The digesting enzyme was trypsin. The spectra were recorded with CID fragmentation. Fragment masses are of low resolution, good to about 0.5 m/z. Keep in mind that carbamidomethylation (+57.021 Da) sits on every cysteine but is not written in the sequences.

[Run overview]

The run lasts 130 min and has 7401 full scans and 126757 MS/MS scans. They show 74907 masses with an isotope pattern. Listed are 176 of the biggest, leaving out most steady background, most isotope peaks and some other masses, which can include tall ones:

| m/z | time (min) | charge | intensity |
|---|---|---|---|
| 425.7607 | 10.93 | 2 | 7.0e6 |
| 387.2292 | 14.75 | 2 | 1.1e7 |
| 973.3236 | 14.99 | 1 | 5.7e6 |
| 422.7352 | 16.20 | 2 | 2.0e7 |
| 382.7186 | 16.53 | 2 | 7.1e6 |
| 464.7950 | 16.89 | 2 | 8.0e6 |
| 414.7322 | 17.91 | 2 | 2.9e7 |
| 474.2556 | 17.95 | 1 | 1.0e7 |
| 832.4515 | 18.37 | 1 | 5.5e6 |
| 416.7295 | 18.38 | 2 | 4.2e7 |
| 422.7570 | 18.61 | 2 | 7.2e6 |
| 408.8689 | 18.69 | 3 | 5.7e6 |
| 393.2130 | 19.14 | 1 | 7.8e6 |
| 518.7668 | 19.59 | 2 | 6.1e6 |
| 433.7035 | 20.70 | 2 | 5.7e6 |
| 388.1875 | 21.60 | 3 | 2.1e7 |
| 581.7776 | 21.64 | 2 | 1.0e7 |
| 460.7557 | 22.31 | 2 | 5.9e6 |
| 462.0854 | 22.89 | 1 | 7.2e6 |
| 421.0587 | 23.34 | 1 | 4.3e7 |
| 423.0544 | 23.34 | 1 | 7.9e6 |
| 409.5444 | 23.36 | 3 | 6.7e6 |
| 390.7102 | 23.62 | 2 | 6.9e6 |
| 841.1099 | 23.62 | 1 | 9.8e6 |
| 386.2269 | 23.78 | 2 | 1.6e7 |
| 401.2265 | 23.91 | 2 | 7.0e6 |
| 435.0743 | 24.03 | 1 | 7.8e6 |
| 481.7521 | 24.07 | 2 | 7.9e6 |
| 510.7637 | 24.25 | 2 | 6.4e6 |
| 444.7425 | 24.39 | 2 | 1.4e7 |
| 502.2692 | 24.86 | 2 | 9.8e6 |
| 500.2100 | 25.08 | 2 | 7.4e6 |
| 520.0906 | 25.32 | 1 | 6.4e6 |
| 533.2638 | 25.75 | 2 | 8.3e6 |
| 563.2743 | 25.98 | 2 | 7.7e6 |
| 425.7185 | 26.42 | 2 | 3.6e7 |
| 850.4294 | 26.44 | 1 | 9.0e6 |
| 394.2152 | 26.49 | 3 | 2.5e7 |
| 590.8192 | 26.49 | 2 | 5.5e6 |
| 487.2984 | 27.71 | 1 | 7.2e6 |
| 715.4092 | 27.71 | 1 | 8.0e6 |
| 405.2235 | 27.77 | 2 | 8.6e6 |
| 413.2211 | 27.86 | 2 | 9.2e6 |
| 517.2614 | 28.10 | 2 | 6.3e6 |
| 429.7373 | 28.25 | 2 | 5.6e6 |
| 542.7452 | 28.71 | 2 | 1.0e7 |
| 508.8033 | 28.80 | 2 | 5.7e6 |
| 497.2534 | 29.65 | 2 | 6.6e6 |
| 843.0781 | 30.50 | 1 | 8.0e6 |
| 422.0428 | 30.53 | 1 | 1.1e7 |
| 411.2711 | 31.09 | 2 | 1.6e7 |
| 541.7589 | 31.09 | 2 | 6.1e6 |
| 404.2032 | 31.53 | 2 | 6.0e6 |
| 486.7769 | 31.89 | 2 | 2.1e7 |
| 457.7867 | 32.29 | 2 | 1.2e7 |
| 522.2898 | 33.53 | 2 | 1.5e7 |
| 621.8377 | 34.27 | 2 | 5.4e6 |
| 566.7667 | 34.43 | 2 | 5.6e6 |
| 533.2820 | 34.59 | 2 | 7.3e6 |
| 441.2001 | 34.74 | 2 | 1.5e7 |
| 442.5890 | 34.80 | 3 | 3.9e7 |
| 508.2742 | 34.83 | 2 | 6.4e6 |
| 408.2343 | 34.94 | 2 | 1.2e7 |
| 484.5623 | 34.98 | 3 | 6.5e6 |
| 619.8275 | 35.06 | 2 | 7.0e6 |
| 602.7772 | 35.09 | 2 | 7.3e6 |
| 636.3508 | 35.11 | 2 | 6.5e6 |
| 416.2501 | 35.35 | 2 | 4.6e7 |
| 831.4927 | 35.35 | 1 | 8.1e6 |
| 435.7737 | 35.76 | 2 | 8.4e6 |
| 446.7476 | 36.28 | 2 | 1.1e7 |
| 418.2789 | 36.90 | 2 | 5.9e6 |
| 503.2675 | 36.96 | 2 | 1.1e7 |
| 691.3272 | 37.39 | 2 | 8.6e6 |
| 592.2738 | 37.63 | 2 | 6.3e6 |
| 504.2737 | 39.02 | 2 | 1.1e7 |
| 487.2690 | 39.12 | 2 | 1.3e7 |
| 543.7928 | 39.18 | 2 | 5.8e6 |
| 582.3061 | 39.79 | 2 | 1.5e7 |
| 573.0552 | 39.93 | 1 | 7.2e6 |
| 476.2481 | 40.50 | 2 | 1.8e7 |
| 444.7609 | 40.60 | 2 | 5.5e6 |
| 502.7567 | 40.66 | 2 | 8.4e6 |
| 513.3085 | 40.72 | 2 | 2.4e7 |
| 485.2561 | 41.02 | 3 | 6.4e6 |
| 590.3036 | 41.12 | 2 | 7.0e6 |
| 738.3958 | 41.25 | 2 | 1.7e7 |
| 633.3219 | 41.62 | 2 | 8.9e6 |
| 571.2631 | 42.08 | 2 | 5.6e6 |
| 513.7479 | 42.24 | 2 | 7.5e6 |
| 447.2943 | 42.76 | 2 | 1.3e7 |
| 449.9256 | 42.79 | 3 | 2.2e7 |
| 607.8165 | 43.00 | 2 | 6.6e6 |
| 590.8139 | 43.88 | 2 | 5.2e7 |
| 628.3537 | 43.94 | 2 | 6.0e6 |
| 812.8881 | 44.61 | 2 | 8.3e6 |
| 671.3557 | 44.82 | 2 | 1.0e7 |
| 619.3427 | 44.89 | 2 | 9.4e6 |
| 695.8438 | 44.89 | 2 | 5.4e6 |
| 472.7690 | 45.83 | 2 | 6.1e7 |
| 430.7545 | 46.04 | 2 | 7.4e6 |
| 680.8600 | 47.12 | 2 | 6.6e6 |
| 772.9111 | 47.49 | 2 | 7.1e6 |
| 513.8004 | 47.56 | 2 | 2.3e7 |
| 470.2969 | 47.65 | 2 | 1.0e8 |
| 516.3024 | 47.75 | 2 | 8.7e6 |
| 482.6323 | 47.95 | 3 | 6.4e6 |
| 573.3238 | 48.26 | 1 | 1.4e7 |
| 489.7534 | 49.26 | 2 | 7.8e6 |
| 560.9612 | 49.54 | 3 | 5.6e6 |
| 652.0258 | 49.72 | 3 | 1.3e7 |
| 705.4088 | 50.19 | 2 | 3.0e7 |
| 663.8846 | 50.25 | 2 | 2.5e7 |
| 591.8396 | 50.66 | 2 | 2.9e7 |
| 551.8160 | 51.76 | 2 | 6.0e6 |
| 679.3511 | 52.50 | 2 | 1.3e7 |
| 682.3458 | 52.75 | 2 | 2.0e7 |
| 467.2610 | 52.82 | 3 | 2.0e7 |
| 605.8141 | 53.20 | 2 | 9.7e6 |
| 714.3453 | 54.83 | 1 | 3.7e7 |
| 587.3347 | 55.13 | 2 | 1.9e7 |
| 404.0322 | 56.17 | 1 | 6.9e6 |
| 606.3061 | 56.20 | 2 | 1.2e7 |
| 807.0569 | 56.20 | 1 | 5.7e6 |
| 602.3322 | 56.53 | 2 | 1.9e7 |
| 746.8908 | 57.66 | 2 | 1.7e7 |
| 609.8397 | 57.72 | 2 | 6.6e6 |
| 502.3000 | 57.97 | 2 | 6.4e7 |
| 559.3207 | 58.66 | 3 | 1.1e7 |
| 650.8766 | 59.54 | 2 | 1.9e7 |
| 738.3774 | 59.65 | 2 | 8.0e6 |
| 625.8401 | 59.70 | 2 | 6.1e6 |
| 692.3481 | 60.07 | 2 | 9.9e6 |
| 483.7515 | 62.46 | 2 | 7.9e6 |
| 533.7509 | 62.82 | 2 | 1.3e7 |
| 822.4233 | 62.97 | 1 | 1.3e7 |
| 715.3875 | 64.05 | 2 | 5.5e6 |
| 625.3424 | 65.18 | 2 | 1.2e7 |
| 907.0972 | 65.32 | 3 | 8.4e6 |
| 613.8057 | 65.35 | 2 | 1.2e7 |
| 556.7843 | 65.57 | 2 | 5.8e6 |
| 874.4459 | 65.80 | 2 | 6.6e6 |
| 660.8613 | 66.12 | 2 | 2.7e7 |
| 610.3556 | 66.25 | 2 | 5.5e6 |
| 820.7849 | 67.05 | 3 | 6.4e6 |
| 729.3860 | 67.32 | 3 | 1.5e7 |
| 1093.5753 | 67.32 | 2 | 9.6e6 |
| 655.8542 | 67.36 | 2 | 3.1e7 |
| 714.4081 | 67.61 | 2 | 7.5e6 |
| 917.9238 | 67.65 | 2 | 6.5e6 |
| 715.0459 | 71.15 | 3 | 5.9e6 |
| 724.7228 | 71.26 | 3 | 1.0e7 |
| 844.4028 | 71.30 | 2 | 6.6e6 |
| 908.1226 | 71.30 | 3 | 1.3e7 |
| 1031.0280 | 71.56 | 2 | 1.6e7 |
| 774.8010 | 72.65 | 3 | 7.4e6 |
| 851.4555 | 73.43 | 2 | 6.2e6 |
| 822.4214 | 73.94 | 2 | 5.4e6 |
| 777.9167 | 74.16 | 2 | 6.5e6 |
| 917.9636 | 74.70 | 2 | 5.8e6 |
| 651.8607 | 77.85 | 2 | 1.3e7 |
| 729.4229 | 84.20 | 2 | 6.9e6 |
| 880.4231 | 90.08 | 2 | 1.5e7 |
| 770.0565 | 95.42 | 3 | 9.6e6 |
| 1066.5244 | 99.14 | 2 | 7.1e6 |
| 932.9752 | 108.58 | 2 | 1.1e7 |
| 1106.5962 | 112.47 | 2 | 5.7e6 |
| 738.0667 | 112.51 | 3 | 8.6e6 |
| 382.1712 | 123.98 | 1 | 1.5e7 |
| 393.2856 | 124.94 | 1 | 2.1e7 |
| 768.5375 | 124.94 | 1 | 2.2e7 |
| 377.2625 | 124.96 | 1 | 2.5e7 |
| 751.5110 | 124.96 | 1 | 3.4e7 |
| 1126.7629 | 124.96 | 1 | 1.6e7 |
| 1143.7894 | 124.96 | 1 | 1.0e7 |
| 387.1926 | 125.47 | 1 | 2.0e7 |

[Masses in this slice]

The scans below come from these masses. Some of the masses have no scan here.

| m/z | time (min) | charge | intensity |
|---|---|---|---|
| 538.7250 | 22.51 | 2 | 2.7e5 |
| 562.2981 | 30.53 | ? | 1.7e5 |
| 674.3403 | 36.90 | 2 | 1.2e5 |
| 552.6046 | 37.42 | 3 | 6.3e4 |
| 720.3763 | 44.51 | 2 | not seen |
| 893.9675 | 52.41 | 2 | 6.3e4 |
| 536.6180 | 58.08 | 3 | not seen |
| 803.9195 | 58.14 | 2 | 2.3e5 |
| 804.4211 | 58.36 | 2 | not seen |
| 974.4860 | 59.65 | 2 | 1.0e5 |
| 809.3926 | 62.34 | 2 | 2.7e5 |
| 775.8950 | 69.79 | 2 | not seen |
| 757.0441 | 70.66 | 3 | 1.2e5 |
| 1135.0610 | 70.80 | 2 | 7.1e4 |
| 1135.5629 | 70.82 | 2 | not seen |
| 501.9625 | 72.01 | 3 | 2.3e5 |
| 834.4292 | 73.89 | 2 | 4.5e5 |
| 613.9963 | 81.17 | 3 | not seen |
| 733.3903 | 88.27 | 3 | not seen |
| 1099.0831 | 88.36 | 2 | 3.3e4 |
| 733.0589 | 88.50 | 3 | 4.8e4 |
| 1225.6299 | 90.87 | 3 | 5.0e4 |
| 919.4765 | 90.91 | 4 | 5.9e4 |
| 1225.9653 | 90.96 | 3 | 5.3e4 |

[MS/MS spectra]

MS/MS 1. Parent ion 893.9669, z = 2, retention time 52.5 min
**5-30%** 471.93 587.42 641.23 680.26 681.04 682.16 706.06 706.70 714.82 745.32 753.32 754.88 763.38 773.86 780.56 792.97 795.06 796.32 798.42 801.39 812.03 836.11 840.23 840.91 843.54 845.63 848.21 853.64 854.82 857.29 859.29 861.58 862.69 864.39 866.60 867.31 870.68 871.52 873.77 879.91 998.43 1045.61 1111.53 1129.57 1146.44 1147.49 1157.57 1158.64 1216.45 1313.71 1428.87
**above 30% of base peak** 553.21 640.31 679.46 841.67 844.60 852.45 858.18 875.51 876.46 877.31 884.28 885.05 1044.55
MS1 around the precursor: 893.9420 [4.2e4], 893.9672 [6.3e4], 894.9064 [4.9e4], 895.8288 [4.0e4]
First choice: TTGVN[Deamidated]GVITDQIQQGVR (prob. 95%)
Fragment matches: y(5)+ at 587.42 | y(9)+ at 1044.55 | y(10)+ at 1157.57 | y(12)+ at 1313.71 | y(13)+ at 1428.87 | y(15)++ at 792.97 | y(16)++ at 843.54 | b(9)+ at 844.60 | precursor-H2O++ at 885.05 | b(9)+ 13C at 845.63 | y(9)+ 13C at 1045.61 | y(10)+ 13C at 1158.64

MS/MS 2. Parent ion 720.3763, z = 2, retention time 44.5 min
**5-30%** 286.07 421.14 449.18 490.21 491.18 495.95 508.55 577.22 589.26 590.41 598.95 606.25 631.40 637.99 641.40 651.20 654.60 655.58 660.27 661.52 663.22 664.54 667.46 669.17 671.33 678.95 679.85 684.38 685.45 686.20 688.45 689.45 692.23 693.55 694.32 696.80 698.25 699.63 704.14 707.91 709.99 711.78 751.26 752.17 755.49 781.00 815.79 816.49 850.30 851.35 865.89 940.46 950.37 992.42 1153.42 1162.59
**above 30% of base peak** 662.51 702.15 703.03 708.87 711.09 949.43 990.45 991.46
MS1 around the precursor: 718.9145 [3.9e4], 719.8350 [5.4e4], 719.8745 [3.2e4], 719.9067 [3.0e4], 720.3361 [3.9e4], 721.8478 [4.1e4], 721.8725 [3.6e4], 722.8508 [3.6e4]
First choice: LYNVVVDTETTGK isolated at M+1 (prob. 55%)
Fragment matches: y(7)+ at 751.26 | y(8)+ at 850.30 | y(9)+ at 949.43 | y(11)+ at 1162.59 | b(4)+ at 490.21 | b(5)+ at 589.26 | b(6)+ at 688.45 | b(6)-NH3+ at 671.33 | precursor-H2O++ at 711.09 | b(4)+ 13C at 491.18 | y(8)+ 13C at 851.35 | y(9)+ 13C at 950.37

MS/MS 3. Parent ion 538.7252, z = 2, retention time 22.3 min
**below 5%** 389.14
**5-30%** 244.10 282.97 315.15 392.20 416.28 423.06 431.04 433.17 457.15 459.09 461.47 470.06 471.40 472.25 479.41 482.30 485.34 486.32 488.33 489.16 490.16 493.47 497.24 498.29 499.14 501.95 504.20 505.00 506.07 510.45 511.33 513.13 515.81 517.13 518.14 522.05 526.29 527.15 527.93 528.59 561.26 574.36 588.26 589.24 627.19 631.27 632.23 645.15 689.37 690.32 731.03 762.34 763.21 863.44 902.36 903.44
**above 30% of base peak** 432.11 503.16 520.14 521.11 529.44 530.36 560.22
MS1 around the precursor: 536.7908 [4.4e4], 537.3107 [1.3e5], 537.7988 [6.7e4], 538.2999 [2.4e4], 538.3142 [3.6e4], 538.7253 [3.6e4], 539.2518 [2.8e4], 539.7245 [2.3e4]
First choice: GPCMAGAPCR (prob. 99%)
Fragment matches: y(3)+ at 432.11 | y(4)+ at 503.16 | y(5)+ at 560.22 | y(6)+ at 631.27 | y(7)+ at 762.34 | y(9)++ at 510.45 | b(3)+ at 315.15 | b(5)+ at 517.13 | b(7)+ at 645.15 | b(9)+ at 902.36 | b(5)-H2O+ at 499.14 | b(7)-H2O+ at 627.19 | a(5)+ at 489.16 | precursor-H2O++ at 529.44 | y(3)+ 13C at 433.17 | b(5)+ 13C at 518.14 | y(5)+ 13C at 561.26 | y(6)+ 13C at 632.23 | y(7)+ 13C at 763.21

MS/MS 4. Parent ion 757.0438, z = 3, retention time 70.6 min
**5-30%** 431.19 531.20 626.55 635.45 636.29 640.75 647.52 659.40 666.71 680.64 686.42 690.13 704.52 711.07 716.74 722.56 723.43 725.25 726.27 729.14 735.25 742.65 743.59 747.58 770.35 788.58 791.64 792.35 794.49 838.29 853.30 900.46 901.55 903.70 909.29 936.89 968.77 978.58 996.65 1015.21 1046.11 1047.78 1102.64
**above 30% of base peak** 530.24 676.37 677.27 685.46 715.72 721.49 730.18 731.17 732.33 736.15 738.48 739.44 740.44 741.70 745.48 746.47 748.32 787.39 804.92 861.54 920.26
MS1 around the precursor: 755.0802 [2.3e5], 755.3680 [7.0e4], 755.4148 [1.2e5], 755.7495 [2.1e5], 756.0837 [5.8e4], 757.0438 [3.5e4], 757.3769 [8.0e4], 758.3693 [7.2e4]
First choice: NYANNVSEYNTVIGSLVQQR (prob. 90%)
Fragment matches: y(3)+ at 431.19 | y(4)+ at 530.24 | y(7)+ at 787.39 | y(8)+ at 900.46 | y(18)++ at 996.65 | b(12)++ at 685.46 | b(13)++ at 741.70 | b(17)++ at 920.26 | b(15)-H2O++ at 804.92 | b(16)-H2O++ at 861.54 | a(7)+ at 735.25 | b(12)-H2O++ or b(6)+ at 676.37 | b(14)++ or y(7)-NH3+ at 770.35 | y(4)+ 13C at 531.20 | y(7)+ 13C at 788.58 | y(8)+ 13C at 901.55

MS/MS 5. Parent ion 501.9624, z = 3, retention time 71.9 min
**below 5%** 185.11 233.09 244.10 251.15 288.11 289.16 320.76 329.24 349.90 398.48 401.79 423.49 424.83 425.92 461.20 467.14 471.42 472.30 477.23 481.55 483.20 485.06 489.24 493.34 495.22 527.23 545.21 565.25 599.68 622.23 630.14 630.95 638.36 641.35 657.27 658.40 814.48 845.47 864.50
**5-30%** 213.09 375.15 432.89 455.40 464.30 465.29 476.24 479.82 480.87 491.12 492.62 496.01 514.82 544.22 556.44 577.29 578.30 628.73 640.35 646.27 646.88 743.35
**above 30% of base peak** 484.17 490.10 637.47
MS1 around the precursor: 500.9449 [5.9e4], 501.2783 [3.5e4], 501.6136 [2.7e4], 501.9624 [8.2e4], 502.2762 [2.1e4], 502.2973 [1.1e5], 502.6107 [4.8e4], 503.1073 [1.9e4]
First choice: LVSQVISSLTTSLR (prob. 99%)
Fragment matches: y(2)+ at 288.11 | y(3)+ at 375.15 | y(4)+ at 476.24 | y(5)+ at 577.29 | y(8)+ at 864.50 | y(9)++ at 489.24 | b(2)+ at 213.09 | b(5)+ at 527.23 | b(6)+ at 640.35 | b(8)+ at 814.48 | b(9)++ at 464.30 | b(10)++ at 514.82 | y(12)-H2O++ at 637.47 | b(9)-H2O++ at 455.40 | b(11)-H2O++ at 556.44 | a(2)+ at 185.11 | precursor-H2O+++ at 496.01 | y(4)+ 13C at 477.23 | y(5)+ 13C at 578.30 | b(6)+ 13C at 641.35

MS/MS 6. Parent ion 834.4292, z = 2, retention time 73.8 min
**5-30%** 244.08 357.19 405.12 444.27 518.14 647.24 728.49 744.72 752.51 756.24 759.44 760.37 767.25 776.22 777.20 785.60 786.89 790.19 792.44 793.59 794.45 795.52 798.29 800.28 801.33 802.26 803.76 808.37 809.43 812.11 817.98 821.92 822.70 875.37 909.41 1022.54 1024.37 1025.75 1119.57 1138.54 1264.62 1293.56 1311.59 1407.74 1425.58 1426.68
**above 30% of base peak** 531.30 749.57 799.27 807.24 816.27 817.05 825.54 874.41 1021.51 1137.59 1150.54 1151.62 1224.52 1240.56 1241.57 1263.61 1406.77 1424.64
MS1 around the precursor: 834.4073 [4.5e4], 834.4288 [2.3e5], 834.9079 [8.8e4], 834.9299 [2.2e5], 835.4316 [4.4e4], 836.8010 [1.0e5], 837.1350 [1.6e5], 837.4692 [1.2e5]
First choice: GIAYIEFDDISSLPK (prob. 99%)
Fragment matches: y(2)+ at 244.08 | y(3)+ at 357.19 | y(4)+ at 444.27 | y(5)+ at 531.30 | y(7)+ at 759.44 | y(8)+ at 874.41 | y(9)+ at 1021.51 | y(10)+ at 1150.54 | y(11)+ at 1263.61 | y(12)+ at 1426.68 | y(13)++ at 749.57 | b(4)+ at 405.12 | b(5)+ at 518.14 | b(6)+ at 647.24 | b(8)+ at 909.41 | b(9)+ at 1024.37 | b(10)+ at 1137.59 | b(11)+ at 1224.52 | b(12)+ at 1311.59 | b(13)+ at 1424.64 | b(10)-H2O+ at 1119.57 | b(12)-H2O+ at 1293.56 | precursor-H2O++ at 825.54 | y(7)+ 13C at 760.37 | y(8)+ 13C at 875.37 | y(9)+ 13C at 1022.54 | b(10)+ 13C at 1138.54 | y(10)+ 13C at 1151.62 | y(11)+ 13C at 1264.62 | b(13)+ 13C at 1425.58

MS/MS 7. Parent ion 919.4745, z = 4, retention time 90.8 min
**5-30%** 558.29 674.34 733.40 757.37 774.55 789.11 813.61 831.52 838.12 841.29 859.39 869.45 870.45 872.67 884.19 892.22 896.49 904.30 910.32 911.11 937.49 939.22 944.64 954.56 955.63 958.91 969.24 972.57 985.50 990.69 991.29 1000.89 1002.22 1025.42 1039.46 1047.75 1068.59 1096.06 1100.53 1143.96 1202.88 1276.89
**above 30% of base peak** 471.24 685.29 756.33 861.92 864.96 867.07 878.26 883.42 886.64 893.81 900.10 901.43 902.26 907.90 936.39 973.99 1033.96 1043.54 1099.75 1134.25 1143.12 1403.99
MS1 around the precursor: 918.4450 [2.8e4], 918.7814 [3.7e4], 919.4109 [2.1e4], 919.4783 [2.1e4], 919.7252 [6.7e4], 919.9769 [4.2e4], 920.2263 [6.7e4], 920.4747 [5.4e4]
First choice: AFNLIDGAVAANNPTLLAMNQVAEHMVLAGQQPAGK (prob. 90%)
Fragment matches: y(7)+ at 685.29 | y(8)+ at 756.33 | y(9)+ at 869.45 | y(11)+ at 1099.75 | y(19)++ at 990.69 | y(23)++ at 1202.88 | y(25)+++ at 878.26 | b(6)+ at 674.34 | b(9)+ at 901.43 | b(10)+ at 972.57 | b(11)+ at 1043.54 | b(27)++ at 1403.99 | b(11)-H2O+ at 1025.42 | y(8)+ 13C at 757.37

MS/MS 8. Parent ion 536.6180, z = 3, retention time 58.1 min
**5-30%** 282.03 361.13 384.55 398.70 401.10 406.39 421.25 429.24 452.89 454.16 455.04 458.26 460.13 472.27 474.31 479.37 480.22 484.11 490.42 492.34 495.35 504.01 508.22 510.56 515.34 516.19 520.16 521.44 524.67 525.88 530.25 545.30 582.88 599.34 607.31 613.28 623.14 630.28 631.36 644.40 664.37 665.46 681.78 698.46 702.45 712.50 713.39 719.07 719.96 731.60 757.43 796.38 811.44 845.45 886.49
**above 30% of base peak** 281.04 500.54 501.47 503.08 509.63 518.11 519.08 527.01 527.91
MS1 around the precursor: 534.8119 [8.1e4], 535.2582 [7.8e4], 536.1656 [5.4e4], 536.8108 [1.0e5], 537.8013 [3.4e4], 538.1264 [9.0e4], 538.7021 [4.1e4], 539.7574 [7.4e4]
First choice: AVQGNLGGVFGFQQGK isolated at M+1 (prob. 80%)
Fragment matches: y(4)+ at 460.13 | y(5)+ at 607.31 | y(6)+ at 664.37 | y(7)+ at 811.44 | y(7)++ at 406.39 | y(14)++ at 719.07 | b(9)+ at 796.38 | b(9)++ at 398.70 | b(10)++ at 472.27 | b(11)++ at 500.54 | b(14)++ at 702.45 | y(6)+ 13C at 665.46

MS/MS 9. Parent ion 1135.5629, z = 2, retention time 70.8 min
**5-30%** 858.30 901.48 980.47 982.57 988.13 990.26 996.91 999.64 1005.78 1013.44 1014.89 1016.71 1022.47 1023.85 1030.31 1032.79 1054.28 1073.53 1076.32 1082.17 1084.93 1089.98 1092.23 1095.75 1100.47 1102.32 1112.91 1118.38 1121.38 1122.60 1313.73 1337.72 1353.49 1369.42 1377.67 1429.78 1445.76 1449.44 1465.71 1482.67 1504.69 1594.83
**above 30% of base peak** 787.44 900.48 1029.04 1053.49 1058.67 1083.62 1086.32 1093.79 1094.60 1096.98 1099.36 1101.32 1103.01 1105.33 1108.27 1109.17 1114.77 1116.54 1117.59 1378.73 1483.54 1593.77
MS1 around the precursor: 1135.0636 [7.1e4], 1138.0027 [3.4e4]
First choice: NYANNVSEYNTVIGSLVQQR isolated at M+1 (prob. 90%)
Fragment matches: y(7)+ at 787.44 | y(8)+ at 900.48 | y(9)+ at 999.64 | y(12)+ at 1377.67 | y(14)+ at 1593.77 | b(12)+ at 1369.42 | b(13)+ at 1482.67 | y(9)-NH3+ at 982.57 | b(13)-NH3+ at 1465.71 | y(8)+ 13C at 901.48 | y(14)+ 13C at 1594.83

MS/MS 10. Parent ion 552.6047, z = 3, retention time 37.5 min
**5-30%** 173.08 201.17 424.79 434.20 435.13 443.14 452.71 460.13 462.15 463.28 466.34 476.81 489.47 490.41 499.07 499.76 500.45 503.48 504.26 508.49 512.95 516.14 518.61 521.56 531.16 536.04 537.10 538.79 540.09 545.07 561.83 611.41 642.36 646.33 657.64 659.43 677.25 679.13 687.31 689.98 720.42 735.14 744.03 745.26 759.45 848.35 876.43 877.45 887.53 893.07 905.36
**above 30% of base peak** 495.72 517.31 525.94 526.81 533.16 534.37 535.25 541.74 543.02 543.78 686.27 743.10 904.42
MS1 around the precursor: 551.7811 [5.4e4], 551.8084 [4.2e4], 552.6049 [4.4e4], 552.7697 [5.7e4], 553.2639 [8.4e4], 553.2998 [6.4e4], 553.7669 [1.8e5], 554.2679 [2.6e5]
First choice: GLIGSNDHGDGVVVCR isolated at M+1 (prob. 35%)
Fragment matches: y(3)+ at 434.20 | y(4)+ at 533.16 | y(9)++ at 499.76 | y(13)++ at 686.27 | y(14)++ at 743.10 | y(14)+++ at 495.72 | b(12)++ at 561.83 | b(13)++ at 611.41

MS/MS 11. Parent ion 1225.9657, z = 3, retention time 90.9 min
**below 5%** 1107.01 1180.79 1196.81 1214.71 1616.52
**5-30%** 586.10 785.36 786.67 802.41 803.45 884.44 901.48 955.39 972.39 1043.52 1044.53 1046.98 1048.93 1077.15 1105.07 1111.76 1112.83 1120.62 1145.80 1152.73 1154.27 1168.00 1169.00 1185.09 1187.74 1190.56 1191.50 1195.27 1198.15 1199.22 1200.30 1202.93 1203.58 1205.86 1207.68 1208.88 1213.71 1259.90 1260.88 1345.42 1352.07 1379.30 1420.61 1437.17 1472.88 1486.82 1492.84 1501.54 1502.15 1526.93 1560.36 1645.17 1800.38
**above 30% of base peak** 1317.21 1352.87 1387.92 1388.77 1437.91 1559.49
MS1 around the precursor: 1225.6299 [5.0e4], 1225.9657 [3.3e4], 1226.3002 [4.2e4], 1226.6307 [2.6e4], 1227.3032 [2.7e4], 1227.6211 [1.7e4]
First choice: AFNLIDGAVAAN[Deamidated]NPTLLAMNQVAEHMVLAGQQPAGK (prob. 35%) / AFNLIDGAVAANN[Deamidated]PTLLAMNQVAEHMVLAGQQPAGK (prob. 30%) / AFNLIDGAVAANNPTLLAMNQVAEHMVLAGQQPAGK isolated at M+1 (prob. 15%) / AFNLIDGAVAANNPTLLAMN[Deamidated]QVAEHMVLAGQQPAGK (prob. 10%)
Fragment matches for the leading candidate: y(20)++ at 1046.98 | y(22)++ at 1154.27 | y(23)++ at 1202.93 | y(24)++ at 1259.90 | y(25)++ at 1317.21 | y(26)++ at 1352.87 | y(27)++ at 1387.92 | y(28)++ at 1437.91 | y(30)++ at 1501.54 | y(31)++ at 1559.49 | b(8)+ at 802.41 | b(9)+ at 901.48 | b(10)+ at 972.39 | b(11)+ at 1043.52 | b(22)++ at 1120.62 | y(27)-H2O++ at 1379.30 | y(30)-H2O++ at 1492.84 | b(8)-NH3+ at 785.36 | b(22)-H2O++ at 1111.76 | b(18)++ or b(9)-NH3+ at 884.44 | b(11)+ 13C at 1044.53

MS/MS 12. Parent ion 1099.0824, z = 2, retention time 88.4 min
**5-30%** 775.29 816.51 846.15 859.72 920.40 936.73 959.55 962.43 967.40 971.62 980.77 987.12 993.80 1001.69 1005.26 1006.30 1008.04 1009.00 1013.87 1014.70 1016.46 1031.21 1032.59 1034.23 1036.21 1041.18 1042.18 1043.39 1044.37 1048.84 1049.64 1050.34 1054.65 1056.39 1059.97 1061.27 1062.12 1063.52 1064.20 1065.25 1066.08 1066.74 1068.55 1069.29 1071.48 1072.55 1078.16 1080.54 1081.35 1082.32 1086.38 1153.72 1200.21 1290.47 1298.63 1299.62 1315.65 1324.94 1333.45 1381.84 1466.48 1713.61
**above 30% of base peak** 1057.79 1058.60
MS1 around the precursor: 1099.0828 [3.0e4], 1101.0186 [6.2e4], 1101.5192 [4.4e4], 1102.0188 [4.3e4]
First choice: DEIVTEEPILVLNEVTIDR (prob. 90%)
Fragment matches: y(8)+ at 959.55 | y(9)+ at 1058.60 | y(12)+ at 1381.84 | b(7)+ at 816.51 | y(10)-H2O+ at 1153.72

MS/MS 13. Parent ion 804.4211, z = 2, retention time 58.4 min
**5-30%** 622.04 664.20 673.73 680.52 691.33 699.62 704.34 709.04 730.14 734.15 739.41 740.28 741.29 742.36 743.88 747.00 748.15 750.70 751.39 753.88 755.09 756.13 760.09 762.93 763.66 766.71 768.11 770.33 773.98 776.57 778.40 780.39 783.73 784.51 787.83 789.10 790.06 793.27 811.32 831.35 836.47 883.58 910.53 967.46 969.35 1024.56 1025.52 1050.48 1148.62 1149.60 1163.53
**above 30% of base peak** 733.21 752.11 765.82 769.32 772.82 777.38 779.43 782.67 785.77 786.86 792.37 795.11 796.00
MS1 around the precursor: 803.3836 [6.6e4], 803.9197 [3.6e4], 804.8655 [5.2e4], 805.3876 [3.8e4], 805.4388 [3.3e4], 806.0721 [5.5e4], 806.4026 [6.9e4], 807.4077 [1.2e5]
First choice: AVQGNLGGVFGFQQGK isolated at M+1 (prob. 60%)
Fragment matches: y(6)+ at 664.20 | y(7)+ at 811.32 | y(8)+ at 910.53 | y(9)+ at 967.46 | y(10)+ at 1024.56 | precursor-H2O++ at 795.11 | y(10)+ 13C at 1025.52

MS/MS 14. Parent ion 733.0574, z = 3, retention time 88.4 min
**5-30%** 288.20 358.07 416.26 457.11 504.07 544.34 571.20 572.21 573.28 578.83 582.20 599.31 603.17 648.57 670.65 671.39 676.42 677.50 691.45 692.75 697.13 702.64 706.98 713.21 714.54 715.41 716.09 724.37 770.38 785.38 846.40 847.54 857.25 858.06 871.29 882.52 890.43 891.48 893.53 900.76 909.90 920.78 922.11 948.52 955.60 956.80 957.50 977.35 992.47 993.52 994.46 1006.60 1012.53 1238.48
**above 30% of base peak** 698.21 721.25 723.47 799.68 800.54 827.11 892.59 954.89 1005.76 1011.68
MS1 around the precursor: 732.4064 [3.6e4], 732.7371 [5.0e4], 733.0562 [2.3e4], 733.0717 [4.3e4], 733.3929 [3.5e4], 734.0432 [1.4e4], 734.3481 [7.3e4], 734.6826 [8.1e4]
First choice: DEIVTEEPILVLNEVTIDR (prob. 90%)
Fragment matches: y(5)+ at 603.17 | y(7)+ at 846.40 | y(12)++ at 691.45 | y(15)++ at 871.29 | y(16)++ at 920.78 | y(17)++ at 977.35 | b(3)+ at 358.07 | b(4)+ at 457.11 | b(11)+ at 1238.48 | b(12)++ at 676.42 | b(17)++ at 954.89 | b(18)++ at 1011.68

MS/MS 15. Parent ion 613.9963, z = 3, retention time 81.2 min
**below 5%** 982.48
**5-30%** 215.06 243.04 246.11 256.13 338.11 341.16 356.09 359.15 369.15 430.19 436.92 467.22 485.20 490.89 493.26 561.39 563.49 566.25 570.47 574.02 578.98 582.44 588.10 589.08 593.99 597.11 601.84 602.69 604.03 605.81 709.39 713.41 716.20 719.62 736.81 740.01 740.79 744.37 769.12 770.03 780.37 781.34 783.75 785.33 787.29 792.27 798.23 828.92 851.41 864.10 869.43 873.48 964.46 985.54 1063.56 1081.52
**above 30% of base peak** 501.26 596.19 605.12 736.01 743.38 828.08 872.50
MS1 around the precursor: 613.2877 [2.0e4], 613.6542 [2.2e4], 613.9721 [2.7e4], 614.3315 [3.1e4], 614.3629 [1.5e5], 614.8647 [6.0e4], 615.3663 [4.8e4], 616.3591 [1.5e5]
First choice: IAALPVFCWALDHVAR isolated at M+1 (prob. 99%)
Fragment matches: y(2)+ at 246.11 | y(12)++ at 736.01 | y(13)++ at 792.27 | y(14)++ at 828.08 | b(3)+ at 256.13 | b(4)+ at 369.15 | b(8)+ at 872.50 | b(8)++ at 436.92 | a(4)+ at 341.16 | b(8)+ 13C at 873.48

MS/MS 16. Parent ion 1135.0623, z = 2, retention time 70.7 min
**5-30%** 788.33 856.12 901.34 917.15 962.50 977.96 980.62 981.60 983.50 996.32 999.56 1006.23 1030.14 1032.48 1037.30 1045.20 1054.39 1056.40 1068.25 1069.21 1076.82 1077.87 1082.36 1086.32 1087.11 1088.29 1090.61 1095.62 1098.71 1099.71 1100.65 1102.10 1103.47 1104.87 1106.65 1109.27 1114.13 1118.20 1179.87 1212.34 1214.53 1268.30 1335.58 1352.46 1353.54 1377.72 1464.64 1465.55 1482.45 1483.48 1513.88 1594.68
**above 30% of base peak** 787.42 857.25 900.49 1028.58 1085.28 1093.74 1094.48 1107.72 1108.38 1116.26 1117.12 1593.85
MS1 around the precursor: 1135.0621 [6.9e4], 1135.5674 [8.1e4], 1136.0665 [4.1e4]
First choice: NYANNVSEYNTVIGSLVQQR (prob. 90%)
Fragment matches: y(7)+ at 787.42 | y(8)+ at 900.49 | y(9)+ at 999.56 | y(10)+ at 1100.65 | y(11)+ at 1214.53 | y(12)+ at 1377.72 | y(14)+ at 1593.85 | y(9)-H2O+ at 981.60 | b(13)-H2O+ at 1464.64 | y(7)+ 13C at 788.33 | y(8)+ 13C at 901.34 | y(14)+ 13C at 1594.68

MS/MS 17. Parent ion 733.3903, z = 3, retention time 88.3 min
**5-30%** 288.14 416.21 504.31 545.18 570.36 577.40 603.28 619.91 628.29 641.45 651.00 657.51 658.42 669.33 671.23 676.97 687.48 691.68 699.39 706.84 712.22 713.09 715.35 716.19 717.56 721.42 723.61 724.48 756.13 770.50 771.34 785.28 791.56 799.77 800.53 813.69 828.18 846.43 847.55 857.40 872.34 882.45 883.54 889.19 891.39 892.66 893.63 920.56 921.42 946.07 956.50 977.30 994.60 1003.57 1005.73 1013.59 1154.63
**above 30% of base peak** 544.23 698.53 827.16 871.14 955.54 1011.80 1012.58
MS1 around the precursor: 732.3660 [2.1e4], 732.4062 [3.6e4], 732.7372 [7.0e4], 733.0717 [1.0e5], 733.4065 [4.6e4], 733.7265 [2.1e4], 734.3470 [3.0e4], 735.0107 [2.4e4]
First choice: DEIVTEEPILVLNEVTIDR isolated at M+1 (prob. 90%)
Fragment matches: y(4)+ at 504.31 | y(5)+ at 603.28 | y(7)+ at 846.43 | y(12)++ at 691.68 | y(13)++ at 756.13 | y(15)++ at 871.14 | y(16)++ at 920.56 | y(17)++ at 977.30 | b(6)+ at 687.48 | b(10)++ at 570.36 | b(11)++ at 619.91 | b(15)++ at 847.55 | b(18)++ at 1011.80 | y(6)-NH3+ at 715.35 | y(10)-H2O++ at 577.40 | b(6)-H2O+ at 669.33 | b(16)-H2O++ at 889.19 | y(6)-NH3+ 13C at 716.19

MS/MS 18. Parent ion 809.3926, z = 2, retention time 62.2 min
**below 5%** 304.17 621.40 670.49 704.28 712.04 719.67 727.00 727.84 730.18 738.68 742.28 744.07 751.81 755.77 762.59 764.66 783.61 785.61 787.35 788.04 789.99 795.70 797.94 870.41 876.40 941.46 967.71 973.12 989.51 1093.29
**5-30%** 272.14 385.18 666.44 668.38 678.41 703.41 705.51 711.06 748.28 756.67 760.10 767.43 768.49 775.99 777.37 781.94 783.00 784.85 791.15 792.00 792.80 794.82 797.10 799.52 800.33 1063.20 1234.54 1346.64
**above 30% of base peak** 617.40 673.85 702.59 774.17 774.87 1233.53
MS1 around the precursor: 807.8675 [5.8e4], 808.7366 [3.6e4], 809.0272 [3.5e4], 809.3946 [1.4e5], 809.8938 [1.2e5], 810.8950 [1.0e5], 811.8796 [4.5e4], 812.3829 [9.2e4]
First choice: SAILPM[Oxidation]LQAEEDER (prob. 99%)
Fragment matches: y(2)+ at 304.17 | y(6)+ at 748.28 | y(7)+ at 876.40 | y(8)+ at 989.51 | y(10)+ at 1233.53 | y(10)++ at 617.40 | y(11)+ at 1346.64 | y(11)++ at 673.85 | b(3)+ at 272.14 | b(4)+ at 385.18 | b(7)+ at 742.28 | b(8)+ at 870.41 | b(9)+ at 941.46 | precursor-H2O++ at 800.33 | y(10)+ 13C at 1234.54

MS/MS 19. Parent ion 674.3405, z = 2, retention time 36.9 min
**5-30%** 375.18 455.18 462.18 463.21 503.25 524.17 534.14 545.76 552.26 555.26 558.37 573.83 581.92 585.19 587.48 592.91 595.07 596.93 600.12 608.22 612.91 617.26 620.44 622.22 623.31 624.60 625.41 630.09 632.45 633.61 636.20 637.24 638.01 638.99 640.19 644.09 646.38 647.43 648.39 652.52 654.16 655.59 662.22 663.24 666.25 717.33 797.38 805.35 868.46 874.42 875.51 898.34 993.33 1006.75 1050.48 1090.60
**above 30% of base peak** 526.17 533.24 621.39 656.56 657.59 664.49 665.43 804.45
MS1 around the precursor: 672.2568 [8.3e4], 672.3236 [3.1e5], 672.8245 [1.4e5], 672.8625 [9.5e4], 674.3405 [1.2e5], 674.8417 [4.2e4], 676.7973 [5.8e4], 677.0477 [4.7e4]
First choice: EQSQASALASIDK (prob. 99%)
Fragment matches: y(3)+ at 375.18 | y(4)+ at 462.18 | y(5)+ at 533.24 | y(6)+ at 646.38 | y(7)+ at 717.33 | y(8)+ at 804.45 | y(9)+ at 875.51 | y(11)+ at 1090.60 | y(11)++ at 545.76 | b(4)-H2O+ at 455.18 | b(5)-H2O+ at 526.17 | b(8)-H2O+ at 797.38 | b(9)-H2O+ at 868.46 | precursor-H2O++ at 665.43 | y(4)+ 13C at 463.21 | y(5)+ 13C at 534.14 | y(8)+ 13C at 805.35

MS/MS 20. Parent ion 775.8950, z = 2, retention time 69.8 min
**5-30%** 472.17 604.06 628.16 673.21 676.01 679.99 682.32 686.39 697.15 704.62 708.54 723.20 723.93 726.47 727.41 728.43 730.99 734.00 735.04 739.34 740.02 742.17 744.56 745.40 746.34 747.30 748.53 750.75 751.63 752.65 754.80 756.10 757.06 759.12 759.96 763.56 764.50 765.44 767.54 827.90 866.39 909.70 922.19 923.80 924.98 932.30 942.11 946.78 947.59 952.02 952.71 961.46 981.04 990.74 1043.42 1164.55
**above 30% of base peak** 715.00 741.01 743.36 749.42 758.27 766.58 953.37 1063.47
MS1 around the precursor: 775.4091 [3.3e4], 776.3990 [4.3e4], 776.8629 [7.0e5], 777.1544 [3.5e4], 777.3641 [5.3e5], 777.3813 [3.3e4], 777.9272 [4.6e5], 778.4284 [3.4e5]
First choice: NSTISSVLMNLESR (prob. 60%)
Fragment matches: y(6)+ at 749.42 | y(8)+ at 961.46 | precursor-H2O++ at 766.58

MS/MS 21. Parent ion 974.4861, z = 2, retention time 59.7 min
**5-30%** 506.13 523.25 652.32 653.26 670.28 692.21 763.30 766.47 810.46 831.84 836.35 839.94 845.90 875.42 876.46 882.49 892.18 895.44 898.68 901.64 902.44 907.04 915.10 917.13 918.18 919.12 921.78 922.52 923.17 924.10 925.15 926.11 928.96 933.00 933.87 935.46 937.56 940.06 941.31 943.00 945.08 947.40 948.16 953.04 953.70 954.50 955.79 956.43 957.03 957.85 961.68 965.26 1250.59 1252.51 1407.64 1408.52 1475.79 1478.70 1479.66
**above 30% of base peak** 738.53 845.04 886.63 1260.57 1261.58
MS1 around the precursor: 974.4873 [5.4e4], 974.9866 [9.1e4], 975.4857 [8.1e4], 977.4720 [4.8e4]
First choice: ASTPIAFPATDLAADSGSAGK (prob. 99%)
Fragment matches: y(6)+ at 506.13 | y(8)+ at 692.21 | y(9)+ at 763.30 | y(10)+ at 876.46 | y(14)+ at 1260.57 | y(15)+ at 1407.64 | y(16)+ at 1478.70 | y(18)++ at 845.04 | y(19)++ at 895.44 | y(19)-H2O++ at 886.63 | b(6)-H2O+ at 523.25 | b(7)-H2O+ at 670.28 | y(14)+ 13C at 1261.58 | y(15)+ 13C at 1408.52 | y(16)+ 13C at 1479.66

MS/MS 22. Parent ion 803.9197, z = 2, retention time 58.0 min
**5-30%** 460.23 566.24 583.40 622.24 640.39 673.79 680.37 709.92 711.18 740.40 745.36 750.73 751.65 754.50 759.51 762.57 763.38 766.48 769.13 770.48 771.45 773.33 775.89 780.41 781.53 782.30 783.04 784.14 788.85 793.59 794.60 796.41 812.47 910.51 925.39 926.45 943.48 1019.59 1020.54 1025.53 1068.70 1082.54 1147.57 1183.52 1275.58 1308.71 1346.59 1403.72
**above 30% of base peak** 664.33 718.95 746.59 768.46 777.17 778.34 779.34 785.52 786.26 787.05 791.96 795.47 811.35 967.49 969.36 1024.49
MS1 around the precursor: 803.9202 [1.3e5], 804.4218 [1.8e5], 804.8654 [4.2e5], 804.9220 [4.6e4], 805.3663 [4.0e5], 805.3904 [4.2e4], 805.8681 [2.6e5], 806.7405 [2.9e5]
First choice: AVQGNLGGVFGFQQGK (prob. 99%)
Fragment matches: y(4)+ at 460.23 | y(6)+ at 664.33 | y(7)+ at 811.35 | y(8)+ at 910.51 | y(9)+ at 967.49 | y(10)+ at 1024.49 | y(13)+ at 1308.71 | y(14)++ at 718.95 | y(15)++ at 768.46 | b(6)+ at 583.40 | b(7)+ at 640.39 | b(10)+ at 943.48 | b(12)+ at 1147.57 | b(13)+ at 1275.58 | b(14)+ at 1403.72 | b(6)-NH3+ at 566.24 | b(7)-H2O+ at 622.24 | b(8)-NH3+ at 680.37 | b(10)-H2O+ at 925.39 | y(7)+ 13C at 812.47 | y(10)+ 13C at 1025.53

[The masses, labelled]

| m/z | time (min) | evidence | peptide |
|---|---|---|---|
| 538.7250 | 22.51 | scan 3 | GPCMAGAPCR |
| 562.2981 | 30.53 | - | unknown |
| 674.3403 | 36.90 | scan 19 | EQSQASALASIDK |
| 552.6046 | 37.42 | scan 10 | GLIGSNDHGDGVVVCR isolated at M+1 (only a guess) |
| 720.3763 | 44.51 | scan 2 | LYNVVVDTETTGK isolated at M+1 (uncertain) |
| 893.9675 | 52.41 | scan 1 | TTGVN[Deamidated]GVITDQIQQGVR |
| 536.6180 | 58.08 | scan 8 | AVQGNLGGVFGFQQGK isolated at M+1 (uncertain) |
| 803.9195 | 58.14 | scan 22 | AVQGNLGGVFGFQQGK |
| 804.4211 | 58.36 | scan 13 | AVQGNLGGVFGFQQGK isolated at M+1 (uncertain) |
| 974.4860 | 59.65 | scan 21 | ASTPIAFPATDLAADSGSAGK |
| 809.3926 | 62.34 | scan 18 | SAILPM[Oxidation]LQAEEDER |
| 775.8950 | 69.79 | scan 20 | NSTISSVLMNLESR (uncertain) |
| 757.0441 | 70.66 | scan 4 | NYANNVSEYNTVIGSLVQQR |
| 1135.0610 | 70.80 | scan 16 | NYANNVSEYNTVIGSLVQQR |
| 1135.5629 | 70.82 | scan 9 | NYANNVSEYNTVIGSLVQQR isolated at M+1 |
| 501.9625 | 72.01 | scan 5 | LVSQVISSLTTSLR |
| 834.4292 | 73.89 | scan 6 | GIAYIEFDDISSLPK |
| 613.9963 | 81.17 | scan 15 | IAALPVFCWALDHVAR isolated at M+1 |
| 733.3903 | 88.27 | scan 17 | DEIVTEEPILVLNEVTIDR isolated at M+1 |
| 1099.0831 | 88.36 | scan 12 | DEIVTEEPILVLNEVTIDR |
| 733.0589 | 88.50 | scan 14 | DEIVTEEPILVLNEVTIDR |
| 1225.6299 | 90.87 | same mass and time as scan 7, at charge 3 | AFNLIDGAVAANNPTLLAMNQVAEHMVLAGQQPAGK |
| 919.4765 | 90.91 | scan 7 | AFNLIDGAVAANNPTLLAMNQVAEHMVLAGQQPAGK |
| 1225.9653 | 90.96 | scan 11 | AFNLIDGAVAAN[Deamidated]NPTLLAMNQVAEHMVLAGQQPAGK (uncertain) |